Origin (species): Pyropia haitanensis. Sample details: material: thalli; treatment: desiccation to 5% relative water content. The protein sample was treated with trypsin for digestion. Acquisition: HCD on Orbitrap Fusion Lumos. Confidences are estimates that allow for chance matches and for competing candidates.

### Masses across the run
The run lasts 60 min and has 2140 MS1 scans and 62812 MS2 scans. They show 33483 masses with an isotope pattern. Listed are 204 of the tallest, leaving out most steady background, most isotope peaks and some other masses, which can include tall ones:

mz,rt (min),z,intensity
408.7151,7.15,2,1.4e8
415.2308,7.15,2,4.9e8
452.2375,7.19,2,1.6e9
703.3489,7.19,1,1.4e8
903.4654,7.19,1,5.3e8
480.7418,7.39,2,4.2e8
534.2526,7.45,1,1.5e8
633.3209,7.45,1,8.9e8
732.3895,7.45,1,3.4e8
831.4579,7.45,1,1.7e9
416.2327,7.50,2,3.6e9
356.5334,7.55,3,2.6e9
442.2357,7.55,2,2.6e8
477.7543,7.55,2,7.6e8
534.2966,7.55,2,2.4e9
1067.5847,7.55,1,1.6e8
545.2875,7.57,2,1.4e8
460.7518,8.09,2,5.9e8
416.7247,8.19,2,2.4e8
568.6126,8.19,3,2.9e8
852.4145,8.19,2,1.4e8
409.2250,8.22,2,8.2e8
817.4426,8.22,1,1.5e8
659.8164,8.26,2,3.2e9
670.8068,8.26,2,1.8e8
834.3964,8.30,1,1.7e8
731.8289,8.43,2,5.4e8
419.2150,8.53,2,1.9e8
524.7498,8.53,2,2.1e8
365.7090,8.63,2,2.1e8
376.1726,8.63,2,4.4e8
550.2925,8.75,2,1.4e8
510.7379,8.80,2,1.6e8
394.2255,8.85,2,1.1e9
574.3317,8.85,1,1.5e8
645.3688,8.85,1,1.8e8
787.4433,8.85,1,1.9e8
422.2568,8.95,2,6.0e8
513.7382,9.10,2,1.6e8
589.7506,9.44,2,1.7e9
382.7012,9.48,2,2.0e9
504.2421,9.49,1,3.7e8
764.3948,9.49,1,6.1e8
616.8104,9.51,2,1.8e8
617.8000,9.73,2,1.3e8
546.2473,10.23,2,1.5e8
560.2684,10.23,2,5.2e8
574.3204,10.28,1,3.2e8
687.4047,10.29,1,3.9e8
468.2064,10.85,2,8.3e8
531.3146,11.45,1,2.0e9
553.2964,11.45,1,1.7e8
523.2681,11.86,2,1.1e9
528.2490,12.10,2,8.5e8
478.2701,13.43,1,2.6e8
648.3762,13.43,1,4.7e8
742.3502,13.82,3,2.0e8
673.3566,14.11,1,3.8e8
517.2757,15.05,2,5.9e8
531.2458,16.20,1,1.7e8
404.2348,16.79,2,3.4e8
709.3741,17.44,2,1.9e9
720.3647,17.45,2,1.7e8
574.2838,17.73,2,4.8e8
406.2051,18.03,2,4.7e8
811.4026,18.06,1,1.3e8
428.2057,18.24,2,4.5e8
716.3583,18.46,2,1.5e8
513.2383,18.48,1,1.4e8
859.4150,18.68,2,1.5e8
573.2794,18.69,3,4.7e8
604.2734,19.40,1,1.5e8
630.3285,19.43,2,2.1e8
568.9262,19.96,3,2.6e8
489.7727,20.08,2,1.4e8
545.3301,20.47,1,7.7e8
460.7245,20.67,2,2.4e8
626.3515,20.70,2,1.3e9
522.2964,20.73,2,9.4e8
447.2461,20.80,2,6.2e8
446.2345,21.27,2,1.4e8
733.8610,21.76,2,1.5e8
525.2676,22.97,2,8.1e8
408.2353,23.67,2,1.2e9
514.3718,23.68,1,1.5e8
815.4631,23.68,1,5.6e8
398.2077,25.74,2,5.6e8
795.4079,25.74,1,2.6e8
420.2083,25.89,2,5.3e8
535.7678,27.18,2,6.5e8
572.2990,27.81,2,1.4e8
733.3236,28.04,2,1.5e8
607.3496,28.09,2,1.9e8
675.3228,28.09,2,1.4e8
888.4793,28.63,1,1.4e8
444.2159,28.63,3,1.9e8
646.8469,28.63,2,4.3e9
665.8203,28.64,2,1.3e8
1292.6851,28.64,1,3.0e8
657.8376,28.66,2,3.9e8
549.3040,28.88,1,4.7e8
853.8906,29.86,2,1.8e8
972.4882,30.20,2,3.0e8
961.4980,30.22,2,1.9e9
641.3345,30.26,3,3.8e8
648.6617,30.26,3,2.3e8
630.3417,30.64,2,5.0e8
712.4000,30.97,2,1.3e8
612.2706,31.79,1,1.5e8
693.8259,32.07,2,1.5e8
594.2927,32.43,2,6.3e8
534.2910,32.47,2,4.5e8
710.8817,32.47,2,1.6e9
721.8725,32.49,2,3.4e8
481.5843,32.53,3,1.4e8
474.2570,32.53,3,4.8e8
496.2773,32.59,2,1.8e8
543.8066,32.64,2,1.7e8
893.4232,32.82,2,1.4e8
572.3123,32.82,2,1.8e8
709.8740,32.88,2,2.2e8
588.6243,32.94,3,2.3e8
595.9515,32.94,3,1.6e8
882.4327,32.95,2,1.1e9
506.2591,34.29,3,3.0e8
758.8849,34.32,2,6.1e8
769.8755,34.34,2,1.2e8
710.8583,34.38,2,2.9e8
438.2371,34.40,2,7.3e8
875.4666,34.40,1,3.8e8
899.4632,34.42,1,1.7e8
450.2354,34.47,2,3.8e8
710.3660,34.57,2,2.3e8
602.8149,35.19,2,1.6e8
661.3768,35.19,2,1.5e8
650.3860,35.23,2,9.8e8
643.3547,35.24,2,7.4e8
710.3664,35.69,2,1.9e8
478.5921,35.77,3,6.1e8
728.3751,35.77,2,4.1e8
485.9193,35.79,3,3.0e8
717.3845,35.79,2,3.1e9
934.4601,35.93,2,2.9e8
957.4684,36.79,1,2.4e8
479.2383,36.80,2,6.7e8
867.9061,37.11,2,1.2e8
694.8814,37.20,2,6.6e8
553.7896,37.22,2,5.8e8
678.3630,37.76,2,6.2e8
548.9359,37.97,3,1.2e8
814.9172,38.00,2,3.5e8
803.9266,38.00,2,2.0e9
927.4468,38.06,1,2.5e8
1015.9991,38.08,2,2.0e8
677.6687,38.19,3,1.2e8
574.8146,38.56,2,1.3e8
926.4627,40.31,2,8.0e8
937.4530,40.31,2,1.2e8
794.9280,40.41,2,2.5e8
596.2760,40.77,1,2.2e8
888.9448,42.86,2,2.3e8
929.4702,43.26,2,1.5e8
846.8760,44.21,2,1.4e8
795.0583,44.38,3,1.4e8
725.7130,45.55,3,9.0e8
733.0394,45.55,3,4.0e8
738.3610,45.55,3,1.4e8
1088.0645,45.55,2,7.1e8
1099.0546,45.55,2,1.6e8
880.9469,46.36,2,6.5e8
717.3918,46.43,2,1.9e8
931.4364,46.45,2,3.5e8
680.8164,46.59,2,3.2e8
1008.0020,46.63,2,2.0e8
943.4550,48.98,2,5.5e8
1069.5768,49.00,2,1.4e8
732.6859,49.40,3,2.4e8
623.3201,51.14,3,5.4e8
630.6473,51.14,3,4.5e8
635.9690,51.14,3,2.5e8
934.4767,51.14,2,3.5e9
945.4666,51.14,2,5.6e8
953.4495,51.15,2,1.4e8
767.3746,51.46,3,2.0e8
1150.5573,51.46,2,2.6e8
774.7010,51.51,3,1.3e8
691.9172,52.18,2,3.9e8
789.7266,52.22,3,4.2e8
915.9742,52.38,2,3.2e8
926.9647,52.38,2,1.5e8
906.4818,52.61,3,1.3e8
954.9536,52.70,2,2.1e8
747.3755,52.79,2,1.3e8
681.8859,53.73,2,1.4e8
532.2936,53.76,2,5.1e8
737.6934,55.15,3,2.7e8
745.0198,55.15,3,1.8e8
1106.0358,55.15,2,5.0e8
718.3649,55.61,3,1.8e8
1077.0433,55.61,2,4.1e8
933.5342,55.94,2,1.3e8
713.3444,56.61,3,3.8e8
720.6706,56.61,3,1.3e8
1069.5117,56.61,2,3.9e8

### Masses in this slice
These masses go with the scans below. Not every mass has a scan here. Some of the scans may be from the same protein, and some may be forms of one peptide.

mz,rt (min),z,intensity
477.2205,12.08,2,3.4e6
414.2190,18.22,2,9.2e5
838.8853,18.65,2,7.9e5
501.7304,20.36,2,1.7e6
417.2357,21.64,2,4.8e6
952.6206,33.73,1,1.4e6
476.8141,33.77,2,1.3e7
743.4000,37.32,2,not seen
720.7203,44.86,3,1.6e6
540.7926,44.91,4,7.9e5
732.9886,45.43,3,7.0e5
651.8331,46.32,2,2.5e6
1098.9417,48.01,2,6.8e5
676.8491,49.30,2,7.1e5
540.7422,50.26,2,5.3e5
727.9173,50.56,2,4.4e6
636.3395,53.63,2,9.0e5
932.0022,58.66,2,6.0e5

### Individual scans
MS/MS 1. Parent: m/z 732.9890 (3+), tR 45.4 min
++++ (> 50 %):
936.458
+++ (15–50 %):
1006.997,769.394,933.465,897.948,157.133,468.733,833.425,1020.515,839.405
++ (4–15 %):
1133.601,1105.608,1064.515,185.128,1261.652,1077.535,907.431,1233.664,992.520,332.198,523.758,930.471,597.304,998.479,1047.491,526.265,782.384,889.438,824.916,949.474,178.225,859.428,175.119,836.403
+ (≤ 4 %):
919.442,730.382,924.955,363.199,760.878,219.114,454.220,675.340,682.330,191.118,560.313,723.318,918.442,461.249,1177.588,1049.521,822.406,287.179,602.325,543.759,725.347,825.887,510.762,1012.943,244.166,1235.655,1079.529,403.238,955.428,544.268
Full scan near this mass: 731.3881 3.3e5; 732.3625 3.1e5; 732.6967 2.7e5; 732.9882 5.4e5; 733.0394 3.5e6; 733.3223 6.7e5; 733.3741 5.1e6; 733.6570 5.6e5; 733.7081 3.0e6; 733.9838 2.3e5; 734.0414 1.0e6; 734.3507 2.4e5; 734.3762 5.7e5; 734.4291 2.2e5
Matched peaks: {"y11": 1077.535, "y1": 175.119, "y7": 675.340, "y6": 560.313, "y5": 461.249, "y8": 822.406, "y20++": 1012.943, "y19++": 955.428}
Likeliest peptide: ATDTSAM(+15.99)DFAAPASFDVAASGR, carrying a sodium ion in place of a proton (+21.982 Da) at an undetermined site
Conf.: toss-up
From: Uncharacterized protein (I4F81_007021, A0ACC3C2X0, Pyropia yezoensis), if the peptide is right

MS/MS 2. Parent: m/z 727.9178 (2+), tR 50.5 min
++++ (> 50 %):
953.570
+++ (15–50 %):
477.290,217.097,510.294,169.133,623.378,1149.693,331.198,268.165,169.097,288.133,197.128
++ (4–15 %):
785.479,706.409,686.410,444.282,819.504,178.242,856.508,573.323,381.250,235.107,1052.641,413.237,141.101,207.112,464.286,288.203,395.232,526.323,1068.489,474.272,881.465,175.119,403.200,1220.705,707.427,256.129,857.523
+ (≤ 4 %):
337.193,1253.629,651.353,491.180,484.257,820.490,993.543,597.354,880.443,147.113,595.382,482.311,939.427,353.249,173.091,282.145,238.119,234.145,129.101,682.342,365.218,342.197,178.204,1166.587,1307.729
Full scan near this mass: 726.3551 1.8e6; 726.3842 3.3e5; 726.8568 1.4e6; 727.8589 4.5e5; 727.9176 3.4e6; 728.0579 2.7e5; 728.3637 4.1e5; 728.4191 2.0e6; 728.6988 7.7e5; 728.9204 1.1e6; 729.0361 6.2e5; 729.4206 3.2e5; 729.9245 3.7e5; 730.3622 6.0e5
Matched peaks: {"y9": 953.570, "y9++": 477.290, "b2-H2O": 217.097, "internal PAVLE": 510.294, "internal PV-CO": 169.133, "internal PAVLEI": 623.378, "y11": 1149.693, "y3": 331.198, "internal APV": 268.165, "internal AP": 169.097, "b3-H2O": 288.133, "internal PV": 197.128, "y7": 785.479, "y6": 686.410, "y4": 444.282, "y8": 856.508, "y5": 573.323, "internal PAVL": 381.250, "b2": 235.107, "y10": 1052.641, "internal AP-CO": 141.101, "a2": 207.112, "internal PVPAV": 464.286, "b4": 403.200, "internal SAP": 256.129, "b5-H2O": 484.257, "b10-H2O": 993.543, "y1": 147.113, "internal SAP-H2O": 238.119, "y2": 234.145, "y1-H2O": 129.101, "internal APVP": 365.218}
Likeliest peptide: FSAPVPAVLEIPSK
Conf.: near certain
From: Uncharacterized protein (I4F81_004005, A0ACC3BTQ2, Pyropia yezoensis)

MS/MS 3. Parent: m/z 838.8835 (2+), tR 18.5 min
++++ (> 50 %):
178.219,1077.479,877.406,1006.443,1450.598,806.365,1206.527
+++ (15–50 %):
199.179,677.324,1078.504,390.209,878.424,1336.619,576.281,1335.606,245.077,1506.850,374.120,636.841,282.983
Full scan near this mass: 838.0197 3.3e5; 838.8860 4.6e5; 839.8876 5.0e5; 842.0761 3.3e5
Matched peaks: {"y11": 1077.479, "y9": 877.406, "y10": 1006.443, "y14": 1450.598, "y8": 806.365, "y12": 1206.527, "a2": 199.179, "y7": 677.324, "y4": 390.209, "y6": 576.281, "internal DE": 245.077, "internal DEE": 374.120}
Likeliest peptide: LLDEEAEAETGESGAR
Conf.: near certain
From: Uncharacterized protein (I4F81_000749, A0ACC3BJR0, Pyropia yezoensis)

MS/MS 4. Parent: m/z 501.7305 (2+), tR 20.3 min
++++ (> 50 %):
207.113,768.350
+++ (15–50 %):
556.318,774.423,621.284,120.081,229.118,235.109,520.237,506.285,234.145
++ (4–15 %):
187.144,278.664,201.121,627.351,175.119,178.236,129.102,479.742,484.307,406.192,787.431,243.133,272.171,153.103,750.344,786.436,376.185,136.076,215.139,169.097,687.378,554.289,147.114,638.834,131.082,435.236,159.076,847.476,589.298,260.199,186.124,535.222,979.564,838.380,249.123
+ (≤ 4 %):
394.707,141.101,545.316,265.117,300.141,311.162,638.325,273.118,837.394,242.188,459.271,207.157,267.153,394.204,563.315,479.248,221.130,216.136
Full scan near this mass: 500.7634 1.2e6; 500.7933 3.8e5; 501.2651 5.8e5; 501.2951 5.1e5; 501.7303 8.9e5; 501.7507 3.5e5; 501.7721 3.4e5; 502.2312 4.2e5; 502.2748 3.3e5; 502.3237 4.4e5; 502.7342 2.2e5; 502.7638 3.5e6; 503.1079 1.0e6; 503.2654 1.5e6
Matched peaks: {"a2": 207.113, "y7": 768.350, "y6": 621.284, "Imm-F": 120.081, "b2": 235.109, "y5": 520.237, "y2": 234.145, "y1-H2O": 129.102, "y4": 406.192, "y7-H2O": 750.344, "y1": 147.114, "internal FT": 249.123, "internal TNG": 273.118, "internal FT-CO": 221.130, "y2-H2O": 216.136}
Likeliest peptide: SFFTNGDSK
Conf.: near certain
From: Uncharacterized protein (I4F81_007021, A0ACC3C2X0, Pyropia yezoensis)

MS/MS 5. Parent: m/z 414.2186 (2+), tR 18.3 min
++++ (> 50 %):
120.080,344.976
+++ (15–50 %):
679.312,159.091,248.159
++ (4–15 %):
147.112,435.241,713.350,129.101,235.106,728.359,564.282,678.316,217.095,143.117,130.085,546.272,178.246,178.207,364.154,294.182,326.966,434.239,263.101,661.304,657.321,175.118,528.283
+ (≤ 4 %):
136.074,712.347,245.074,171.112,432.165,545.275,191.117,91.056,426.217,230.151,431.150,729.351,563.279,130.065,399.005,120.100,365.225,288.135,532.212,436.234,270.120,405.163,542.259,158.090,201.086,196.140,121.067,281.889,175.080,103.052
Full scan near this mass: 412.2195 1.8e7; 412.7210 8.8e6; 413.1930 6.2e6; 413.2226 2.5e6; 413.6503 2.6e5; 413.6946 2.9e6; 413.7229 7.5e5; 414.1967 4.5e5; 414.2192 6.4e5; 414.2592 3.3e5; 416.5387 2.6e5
Matched peaks: {"Imm-F": 120.080, "y1": 147.112, "y1-H2O": 129.101, "y6": 728.359, "a2": 143.117, "y1-NH3": 130.085, "y2": 294.182, "y5": 657.321, "y4": 528.283, "Imm-Y": 136.074, "b2": 171.112, "y3": 365.225}
Likeliest peptide: VAEYAFK
Conf.: near certain
From: Uncharacterized protein (I4F81_005173, A0ACC3BXE9, Pyropia yezoensis)

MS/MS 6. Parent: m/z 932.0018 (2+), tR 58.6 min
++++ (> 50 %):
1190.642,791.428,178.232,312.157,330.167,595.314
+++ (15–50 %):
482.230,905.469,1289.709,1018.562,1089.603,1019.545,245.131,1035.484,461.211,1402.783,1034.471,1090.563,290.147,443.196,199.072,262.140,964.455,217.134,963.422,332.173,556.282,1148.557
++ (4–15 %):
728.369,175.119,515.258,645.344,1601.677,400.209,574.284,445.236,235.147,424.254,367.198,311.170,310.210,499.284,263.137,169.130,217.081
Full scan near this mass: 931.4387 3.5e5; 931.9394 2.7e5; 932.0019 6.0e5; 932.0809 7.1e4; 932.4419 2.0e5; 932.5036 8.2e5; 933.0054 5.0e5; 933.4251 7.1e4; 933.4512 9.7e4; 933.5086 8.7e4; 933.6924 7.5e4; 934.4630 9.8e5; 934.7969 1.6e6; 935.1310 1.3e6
Matched peaks: {"y11": 1190.642, "y7": 791.428, "b3-H2O": 312.157, "b3": 330.167, "y5": 595.314, "y4": 482.230, "y8": 905.469, "y12": 1289.709, "y9": 1018.562, "y10": 1089.603, "internal LM": 245.131, "b4": 461.211, "y13": 1402.783, "b4-H2O": 443.196, "b2-H2O": 199.072, "y2": 262.140, "b5-H2O": 556.282, "b5": 574.284, "internal LNPV": 424.254, "internal NPV": 311.170, "internal PVI": 310.210, "b2": 217.081}
Likeliest peptide: ESLMLVTALNPVIGYDK
Conf.: near certain
From: Uncharacterized protein (I4F81_012614, A0ACC3CIX0, Pyropia yezoensis)

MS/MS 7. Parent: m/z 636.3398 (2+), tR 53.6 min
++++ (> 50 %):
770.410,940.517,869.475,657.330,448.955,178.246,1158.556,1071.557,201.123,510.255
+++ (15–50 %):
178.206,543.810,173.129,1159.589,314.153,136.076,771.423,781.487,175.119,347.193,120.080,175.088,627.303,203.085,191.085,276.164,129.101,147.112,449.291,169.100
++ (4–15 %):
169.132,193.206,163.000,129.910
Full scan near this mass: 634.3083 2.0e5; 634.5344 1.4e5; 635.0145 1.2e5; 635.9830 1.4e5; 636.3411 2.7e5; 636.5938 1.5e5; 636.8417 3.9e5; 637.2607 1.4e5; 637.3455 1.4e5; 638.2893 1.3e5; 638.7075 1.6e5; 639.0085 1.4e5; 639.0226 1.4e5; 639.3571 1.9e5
Matched peaks: {"y6": 770.410, "y8": 940.517, "y7": 869.475, "y5": 657.330, "y9": 1071.557, "b2": 201.123, "y4": 510.255, "a2": 173.129, "b3-H2O": 314.153, "Imm-Y": 136.076, "y3": 347.193, "Imm-F": 120.080, "internal MA": 203.085, "y1-H2O": 129.101, "y1": 147.112}
Likeliest peptide: LSMAVLFYAEK
Conf.: near certain
From: Uncharacterized protein (I4F81_004899, A0ACC3BX61, Pyropia yezoensis)

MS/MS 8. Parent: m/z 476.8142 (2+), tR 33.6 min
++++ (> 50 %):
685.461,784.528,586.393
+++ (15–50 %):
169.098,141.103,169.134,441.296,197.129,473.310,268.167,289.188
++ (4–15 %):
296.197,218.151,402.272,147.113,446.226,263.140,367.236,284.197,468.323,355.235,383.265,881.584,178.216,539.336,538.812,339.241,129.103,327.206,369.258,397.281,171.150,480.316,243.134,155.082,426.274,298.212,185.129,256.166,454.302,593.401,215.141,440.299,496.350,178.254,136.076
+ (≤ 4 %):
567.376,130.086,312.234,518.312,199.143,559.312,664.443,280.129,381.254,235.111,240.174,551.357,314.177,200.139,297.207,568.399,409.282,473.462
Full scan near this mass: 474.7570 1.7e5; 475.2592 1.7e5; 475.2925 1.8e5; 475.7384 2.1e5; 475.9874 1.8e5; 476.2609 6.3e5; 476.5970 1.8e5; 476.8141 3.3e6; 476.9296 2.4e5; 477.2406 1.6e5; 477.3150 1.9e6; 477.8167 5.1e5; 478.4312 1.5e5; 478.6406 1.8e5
Matched peaks: {"y7": 685.461, "y8": 784.528, "y6": 586.393, "b2": 169.098, "a2": 141.103, "internal PV-CO": 169.134, "y9++": 441.296, "internal PV": 197.129, "y5": 473.310, "b3": 268.167, "y3": 289.188, "internal PVV": 296.197, "y2": 218.151, "y4": 402.272, "y1": 147.113, "b4": 367.236, "internal VIA": 284.197, "internal VVIA": 383.265, "y9": 881.584, "a4": 339.241, "y1-H2O": 129.103, "internal ALAA": 327.206, "internal VIAL": 397.281, "internal VV-CO": 171.150, "b5": 480.316, "internal IAL": 298.212, "internal IA": 185.129, "internal ALA": 256.166, "internal PVVIAL": 593.401, "y1-NH3": 130.086, "internal VV": 199.143, "b7": 664.443, "a3": 240.174, "b6": 551.357, "y2-H2O": 200.139, "internal PVVI": 409.282}
Likeliest peptide: APVVIALAAK
Conf.: near certain
From: Uncharacterized protein (I4F81_009572, A0ACC3CA53, Pyropia yezoensis)

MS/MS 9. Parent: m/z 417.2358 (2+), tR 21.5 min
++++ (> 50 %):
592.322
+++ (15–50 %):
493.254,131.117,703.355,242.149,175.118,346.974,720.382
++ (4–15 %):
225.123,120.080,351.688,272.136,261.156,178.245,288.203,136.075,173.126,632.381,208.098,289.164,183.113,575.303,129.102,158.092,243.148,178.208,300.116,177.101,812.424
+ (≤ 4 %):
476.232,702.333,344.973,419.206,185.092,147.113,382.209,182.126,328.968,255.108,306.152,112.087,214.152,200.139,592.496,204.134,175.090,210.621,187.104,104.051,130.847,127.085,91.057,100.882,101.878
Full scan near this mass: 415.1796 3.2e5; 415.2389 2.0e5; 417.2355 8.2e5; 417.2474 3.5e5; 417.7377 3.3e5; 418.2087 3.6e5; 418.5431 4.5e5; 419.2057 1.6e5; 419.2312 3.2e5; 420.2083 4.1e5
Matched peaks: {"y5": 592.322, "y4": 493.254, "y6-NH3": 703.355, "b2": 242.149, "y1": 175.118, "y6": 720.382, "b2-NH3": 225.123, "Imm-F": 120.080, "y2-NH3": 272.136, "y2": 289.164, "y5-NH3": 575.303, "y1-NH3": 158.092, "y4-NH3": 476.232, "y3-NH3": 419.206, "Imm-R-NH3": 112.087, "a2": 214.152}
Likeliest peptide: LQVGFNR
Conf.: near certain
From: Uncharacterized protein (I4F81_009572, A0ACC3CA53, Pyropia yezoensis)

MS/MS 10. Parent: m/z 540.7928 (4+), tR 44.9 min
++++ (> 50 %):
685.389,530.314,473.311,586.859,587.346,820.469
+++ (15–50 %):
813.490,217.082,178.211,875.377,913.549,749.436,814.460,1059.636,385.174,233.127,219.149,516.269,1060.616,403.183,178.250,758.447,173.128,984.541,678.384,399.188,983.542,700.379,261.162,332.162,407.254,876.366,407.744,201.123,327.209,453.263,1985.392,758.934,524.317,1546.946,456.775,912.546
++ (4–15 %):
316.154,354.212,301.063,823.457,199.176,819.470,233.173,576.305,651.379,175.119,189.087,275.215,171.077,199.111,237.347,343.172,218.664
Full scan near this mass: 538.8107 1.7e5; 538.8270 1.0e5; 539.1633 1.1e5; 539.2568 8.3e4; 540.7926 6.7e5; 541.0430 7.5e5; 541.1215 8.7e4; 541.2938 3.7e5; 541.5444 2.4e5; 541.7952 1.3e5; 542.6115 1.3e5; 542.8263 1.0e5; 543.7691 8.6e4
Matched peaks: {"y6": 685.389, "y9++": 530.314, "y4": 473.311, "y10++": 586.859, "y7": 813.490, "b2": 217.082, "y8 13C": 913.549, "y9": 1059.636, "y8++": 456.775, "y8": 912.546, "a2": 189.087}
Likeliest peptide: SELALEDDLIFVKPDPTKK isolated at M+2
Conf.: very likely
From: Uncharacterized protein (I4F81_009572, A0ACC3CA53, Pyropia yezoensis)

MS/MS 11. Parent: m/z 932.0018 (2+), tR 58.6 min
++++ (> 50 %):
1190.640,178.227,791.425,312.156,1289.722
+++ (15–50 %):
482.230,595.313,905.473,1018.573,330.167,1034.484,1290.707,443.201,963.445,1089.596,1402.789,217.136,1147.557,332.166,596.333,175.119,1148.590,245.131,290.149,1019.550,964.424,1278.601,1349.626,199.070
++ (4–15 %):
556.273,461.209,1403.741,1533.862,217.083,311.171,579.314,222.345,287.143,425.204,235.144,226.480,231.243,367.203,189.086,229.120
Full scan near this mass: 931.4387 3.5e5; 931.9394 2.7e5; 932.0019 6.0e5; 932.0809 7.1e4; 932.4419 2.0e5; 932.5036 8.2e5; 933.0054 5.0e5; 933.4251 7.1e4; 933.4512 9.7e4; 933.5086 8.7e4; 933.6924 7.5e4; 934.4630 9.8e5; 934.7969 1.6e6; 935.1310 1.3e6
Same precursor as scan 6 and at about the same time. Recurring here: that scan's y5, y7, y8, y9, y10, y11, y12 and y13.
Matched peaks: {"y11": 1190.640, "y7": 791.425, "b3-H2O": 312.156, "y12": 1289.722, "y4": 482.230, "y5": 595.313, "y8": 905.473, "y9": 1018.573, "b3": 330.167, "b4-H2O": 443.201, "y10": 1089.596, "y13": 1402.789, "internal LM-CO": 217.136, "internal SLM": 332.166, "internal LM": 245.131, "b2-H2O": 199.070, "b5-H2O": 556.273, "b4": 461.209, "y14": 1533.862, "b2": 217.083, "internal NPV": 311.171, "y3": 425.204, "a2": 189.086}
Likeliest peptide: ESLMLVTALNPVIGYDK
Conf.: near certain
From: Uncharacterized protein (I4F81_012614, A0ACC3CIX0, Pyropia yezoensis)
Likely also present: YVSYAMIAGDSSVLDDR (2+, m/z 931.44): y1 175.119, y2 290.149, y9 963.445, y10 1034.484, y11 1147.557, y12 1278.601

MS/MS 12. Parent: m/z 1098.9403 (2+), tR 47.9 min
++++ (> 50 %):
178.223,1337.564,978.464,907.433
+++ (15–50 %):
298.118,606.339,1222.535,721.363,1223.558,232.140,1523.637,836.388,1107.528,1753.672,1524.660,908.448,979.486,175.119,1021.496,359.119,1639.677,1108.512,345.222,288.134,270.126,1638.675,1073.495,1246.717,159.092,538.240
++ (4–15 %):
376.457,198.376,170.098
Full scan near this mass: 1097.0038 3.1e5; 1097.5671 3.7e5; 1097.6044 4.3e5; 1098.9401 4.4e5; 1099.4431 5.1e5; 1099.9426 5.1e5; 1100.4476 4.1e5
Matched peaks: {"y12": 1337.564, "y9": 978.464, "y8": 907.433, "b2-H2O": 298.118, "y5": 606.339, "y11": 1222.535, "y6": 721.363, "y2": 232.140, "y13": 1523.637, "y7": 836.388, "y15": 1753.672, "y1": 175.119, "internal QDD": 359.119, "y14 13C": 1639.677, "y3": 345.222, "a2": 288.134, "y14": 1638.675, "Imm-W": 159.092}
Likeliest peptide: EWQDDWDDEAADDNFIGR
Conf.: near certain
From: Uncharacterized protein (I4F81_009772, A0ACC3CAY9, Pyropia yezoensis)

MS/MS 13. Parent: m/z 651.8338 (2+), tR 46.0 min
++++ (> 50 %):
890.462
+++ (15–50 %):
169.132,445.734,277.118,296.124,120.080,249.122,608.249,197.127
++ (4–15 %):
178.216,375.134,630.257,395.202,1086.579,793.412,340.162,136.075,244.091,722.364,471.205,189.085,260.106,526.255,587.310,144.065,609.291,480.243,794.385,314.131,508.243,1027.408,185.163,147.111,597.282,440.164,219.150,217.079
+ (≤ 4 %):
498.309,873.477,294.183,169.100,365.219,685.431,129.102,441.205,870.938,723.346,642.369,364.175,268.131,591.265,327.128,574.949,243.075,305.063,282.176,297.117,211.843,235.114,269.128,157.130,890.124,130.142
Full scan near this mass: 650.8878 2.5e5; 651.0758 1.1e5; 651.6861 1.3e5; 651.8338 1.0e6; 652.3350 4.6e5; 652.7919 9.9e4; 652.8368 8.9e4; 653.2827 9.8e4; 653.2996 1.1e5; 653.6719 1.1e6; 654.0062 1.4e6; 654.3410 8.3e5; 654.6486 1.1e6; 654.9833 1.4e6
Matched peaks: {"y8": 890.462, "internal PV-CO": 169.132, "y8++": 445.734, "b3-H2O": 296.124, "Imm-F": 120.080, "internal PV": 197.127, "y10": 1086.579, "y7": 793.412, "y6": 722.364, "a2": 189.085, "y5": 609.291, "y4": 480.243, "b3": 314.131, "y1": 147.111, "internal PAIEDA": 597.282, "b2": 217.079, "y2": 294.183, "y3": 365.219, "y1-H2O": 129.102}
Likeliest peptide: DTPVPAIEDAFK
Conf.: near certain
From: Uncharacterized protein (I4F81_004005, A0ACC3BTQ2, Pyropia yezoensis)

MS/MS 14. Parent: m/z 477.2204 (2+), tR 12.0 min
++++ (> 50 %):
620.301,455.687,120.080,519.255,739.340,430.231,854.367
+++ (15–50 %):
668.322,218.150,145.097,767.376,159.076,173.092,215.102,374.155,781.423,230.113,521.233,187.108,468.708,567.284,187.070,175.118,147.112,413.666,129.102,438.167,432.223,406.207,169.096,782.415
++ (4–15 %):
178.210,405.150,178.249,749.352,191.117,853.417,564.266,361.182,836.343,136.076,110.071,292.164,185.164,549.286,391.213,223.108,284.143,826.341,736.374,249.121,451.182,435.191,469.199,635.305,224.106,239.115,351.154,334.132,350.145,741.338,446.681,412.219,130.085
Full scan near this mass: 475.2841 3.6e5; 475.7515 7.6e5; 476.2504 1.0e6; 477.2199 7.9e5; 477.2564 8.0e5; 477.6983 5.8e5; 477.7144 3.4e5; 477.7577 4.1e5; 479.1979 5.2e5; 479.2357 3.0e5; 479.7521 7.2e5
Matched peaks: {"y6": 620.301, "Imm-F": 120.080, "y5": 519.255, "y7": 767.376, "a2": 159.076, "p-NH3++": 468.708, "b2": 187.070, "y1": 175.118, "y4": 432.223, "y7-H2O": 749.352, "y3": 361.182, "b4": 435.191}
Likeliest peptide: DAFTSAGER
Conf.: very likely
From: Uncharacterized protein (I4F81_001083, A0ACC3BKI5, Pyropia yezoensis)

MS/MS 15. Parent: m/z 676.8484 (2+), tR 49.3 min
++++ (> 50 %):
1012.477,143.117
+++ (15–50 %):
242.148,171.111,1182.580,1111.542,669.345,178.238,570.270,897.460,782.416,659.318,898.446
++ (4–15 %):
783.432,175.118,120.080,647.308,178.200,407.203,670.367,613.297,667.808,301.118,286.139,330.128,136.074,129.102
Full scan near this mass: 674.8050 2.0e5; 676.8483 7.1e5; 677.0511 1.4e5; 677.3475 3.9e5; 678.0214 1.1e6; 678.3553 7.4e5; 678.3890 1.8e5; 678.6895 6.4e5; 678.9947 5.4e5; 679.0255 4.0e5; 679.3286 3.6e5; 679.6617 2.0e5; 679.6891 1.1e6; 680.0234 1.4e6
Matched peaks: {"y8": 1012.477, "a2": 143.117, "b3": 242.148, "b2": 171.111, "y10": 1182.580, "y9": 1111.542, "y5": 669.345, "y4": 570.270, "y7": 897.460, "y6": 782.416, "b8": 783.432, "y1": 175.118, "y3": 407.203, "internal AVD": 286.139, "internal VDD": 330.128, "Imm-Y": 136.074}
Likeliest peptide: GIAVDDLVYMTR
Conf.: near certain
From: Uncharacterized protein (I4F81_000652, A0ACC3BJF0, Pyropia yezoensis)

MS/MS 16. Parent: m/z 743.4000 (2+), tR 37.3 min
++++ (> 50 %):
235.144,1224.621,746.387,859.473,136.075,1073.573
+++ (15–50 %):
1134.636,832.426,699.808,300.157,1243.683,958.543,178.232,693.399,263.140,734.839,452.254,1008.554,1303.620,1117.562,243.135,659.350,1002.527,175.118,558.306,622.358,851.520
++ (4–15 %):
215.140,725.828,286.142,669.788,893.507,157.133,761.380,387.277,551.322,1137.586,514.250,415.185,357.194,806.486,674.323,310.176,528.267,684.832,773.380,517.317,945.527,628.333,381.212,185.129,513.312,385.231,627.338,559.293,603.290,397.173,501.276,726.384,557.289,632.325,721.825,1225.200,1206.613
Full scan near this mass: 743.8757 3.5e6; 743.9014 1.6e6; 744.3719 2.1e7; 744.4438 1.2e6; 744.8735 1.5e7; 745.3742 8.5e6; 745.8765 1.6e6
Matched peaks: {"y8": 746.387, "y9": 859.473, "y11": 1073.573, "b3": 300.157, "y13": 1243.683, "y10": 958.543, "b2": 243.135, "y7": 659.350, "y1": 175.118, "y6": 558.306, "a2": 215.140, "internal GLD": 286.142, "internal EGLD": 415.185, "b5": 528.267, "b6": 627.338, "y5": 501.276}
Likeliest peptide: IEGLDVISTGPAGTR
Conf.: near certain
From: Uncharacterized protein (I4F81_000981, A0ACC3BKA0, Pyropia yezoensis)

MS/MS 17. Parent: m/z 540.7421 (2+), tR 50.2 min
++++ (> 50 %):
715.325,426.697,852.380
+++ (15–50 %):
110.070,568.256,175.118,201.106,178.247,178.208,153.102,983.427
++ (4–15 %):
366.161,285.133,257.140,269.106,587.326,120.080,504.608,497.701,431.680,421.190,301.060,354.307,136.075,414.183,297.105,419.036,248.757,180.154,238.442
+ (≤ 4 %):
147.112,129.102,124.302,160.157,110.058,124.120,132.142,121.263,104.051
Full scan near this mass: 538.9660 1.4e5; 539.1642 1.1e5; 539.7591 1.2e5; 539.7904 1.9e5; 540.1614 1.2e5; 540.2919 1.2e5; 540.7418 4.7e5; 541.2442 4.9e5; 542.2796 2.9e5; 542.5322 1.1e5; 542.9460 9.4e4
Matched peaks: {"y5": 715.325, "y6++": 426.697, "y6": 852.380, "Imm-H": 110.070, "y4": 568.256, "y1": 175.118, "a2": 201.106, "y7": 983.427, "b3": 366.161, "internal HF": 285.133, "internal HF-CO": 257.140, "internal MH": 269.106, "Imm-F": 120.080, "y3": 421.190, "Imm-M": 104.051}
Likeliest peptide: PMHFFMDR
Conf.: near certain
From: Uncharacterized protein (I4F81_009572, A0ACC3CA53, Pyropia yezoensis)

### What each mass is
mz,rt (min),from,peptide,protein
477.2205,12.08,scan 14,DAFTSAGER,Uncharacterized protein (A0ACC3BKI5)
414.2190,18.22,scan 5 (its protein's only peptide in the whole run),VAEYAFK,Uncharacterized protein (A0ACC3BXE9) (rests on one peptide)
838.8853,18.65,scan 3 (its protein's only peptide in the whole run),LLDEEAEAETGESGAR,Uncharacterized protein (A0ACC3BJR0) (rests on one peptide)
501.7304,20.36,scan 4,SFFTNGDSK,Uncharacterized protein (A0ACC3C2X0)
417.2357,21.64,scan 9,LQVGFNR,Uncharacterized protein (A0ACC3CA53)
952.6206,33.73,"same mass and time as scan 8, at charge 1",APVVIALAAK,Uncharacterized protein (A0ACC3CA53)
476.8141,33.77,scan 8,APVVIALAAK,Uncharacterized protein (A0ACC3CA53)
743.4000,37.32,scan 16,IEGLDVISTGPAGTR,Uncharacterized protein (A0ACC3BKA0)
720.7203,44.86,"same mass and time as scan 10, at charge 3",SELALEDDLIFVKPDPTKK isolated at M+2,Uncharacterized protein (A0ACC3CA53)
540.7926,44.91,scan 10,SELALEDDLIFVKPDPTKK isolated at M+2,Uncharacterized protein (A0ACC3CA53)
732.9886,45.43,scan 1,ATDTSAM(+15.99)DFAAPASFDVAASGR + a sodium ion in place of a proton (+21.982 Da) (site open) (only a guess),"Uncharacterized protein (A0ACC3C2X0), if the peptide is right"
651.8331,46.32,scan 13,DTPVPAIEDAFK,Uncharacterized protein (A0ACC3BTQ2)
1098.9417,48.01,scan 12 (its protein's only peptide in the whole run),EWQDDWDDEAADDNFIGR,Uncharacterized protein (A0ACC3CAY9) (rests on one peptide)
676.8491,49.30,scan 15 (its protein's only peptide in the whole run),GIAVDDLVYMTR,Uncharacterized protein (A0ACC3BJF0) (rests on one peptide)
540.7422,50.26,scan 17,PMHFFMDR,Uncharacterized protein (A0ACC3CA53)
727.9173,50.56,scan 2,FSAPVPAVLEIPSK,Uncharacterized protein (A0ACC3BTQ2)
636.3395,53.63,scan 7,LSMAVLFYAEK,Uncharacterized protein (A0ACC3BX61)
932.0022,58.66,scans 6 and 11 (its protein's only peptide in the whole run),ESLMLVTALNPVIGYDK,Uncharacterized protein (A0ACC3CIX0) (rests on one peptide)

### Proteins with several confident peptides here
- Scans 2 and 13: 2 peptides of Uncharacterized protein (I4F81_004005, A0ACC3BTQ2, Pyropia yezoensis). These scans cover residues 54-65 and 93-106 of its 128 residues.
- Scans 8, 9, 10 and 17: 4 peptides of Uncharacterized protein (I4F81_009572, A0ACC3CA53, Pyropia yezoensis). These scans cover residues 61-79, 196-202, 351-358 and 389-398 of its 426 residues.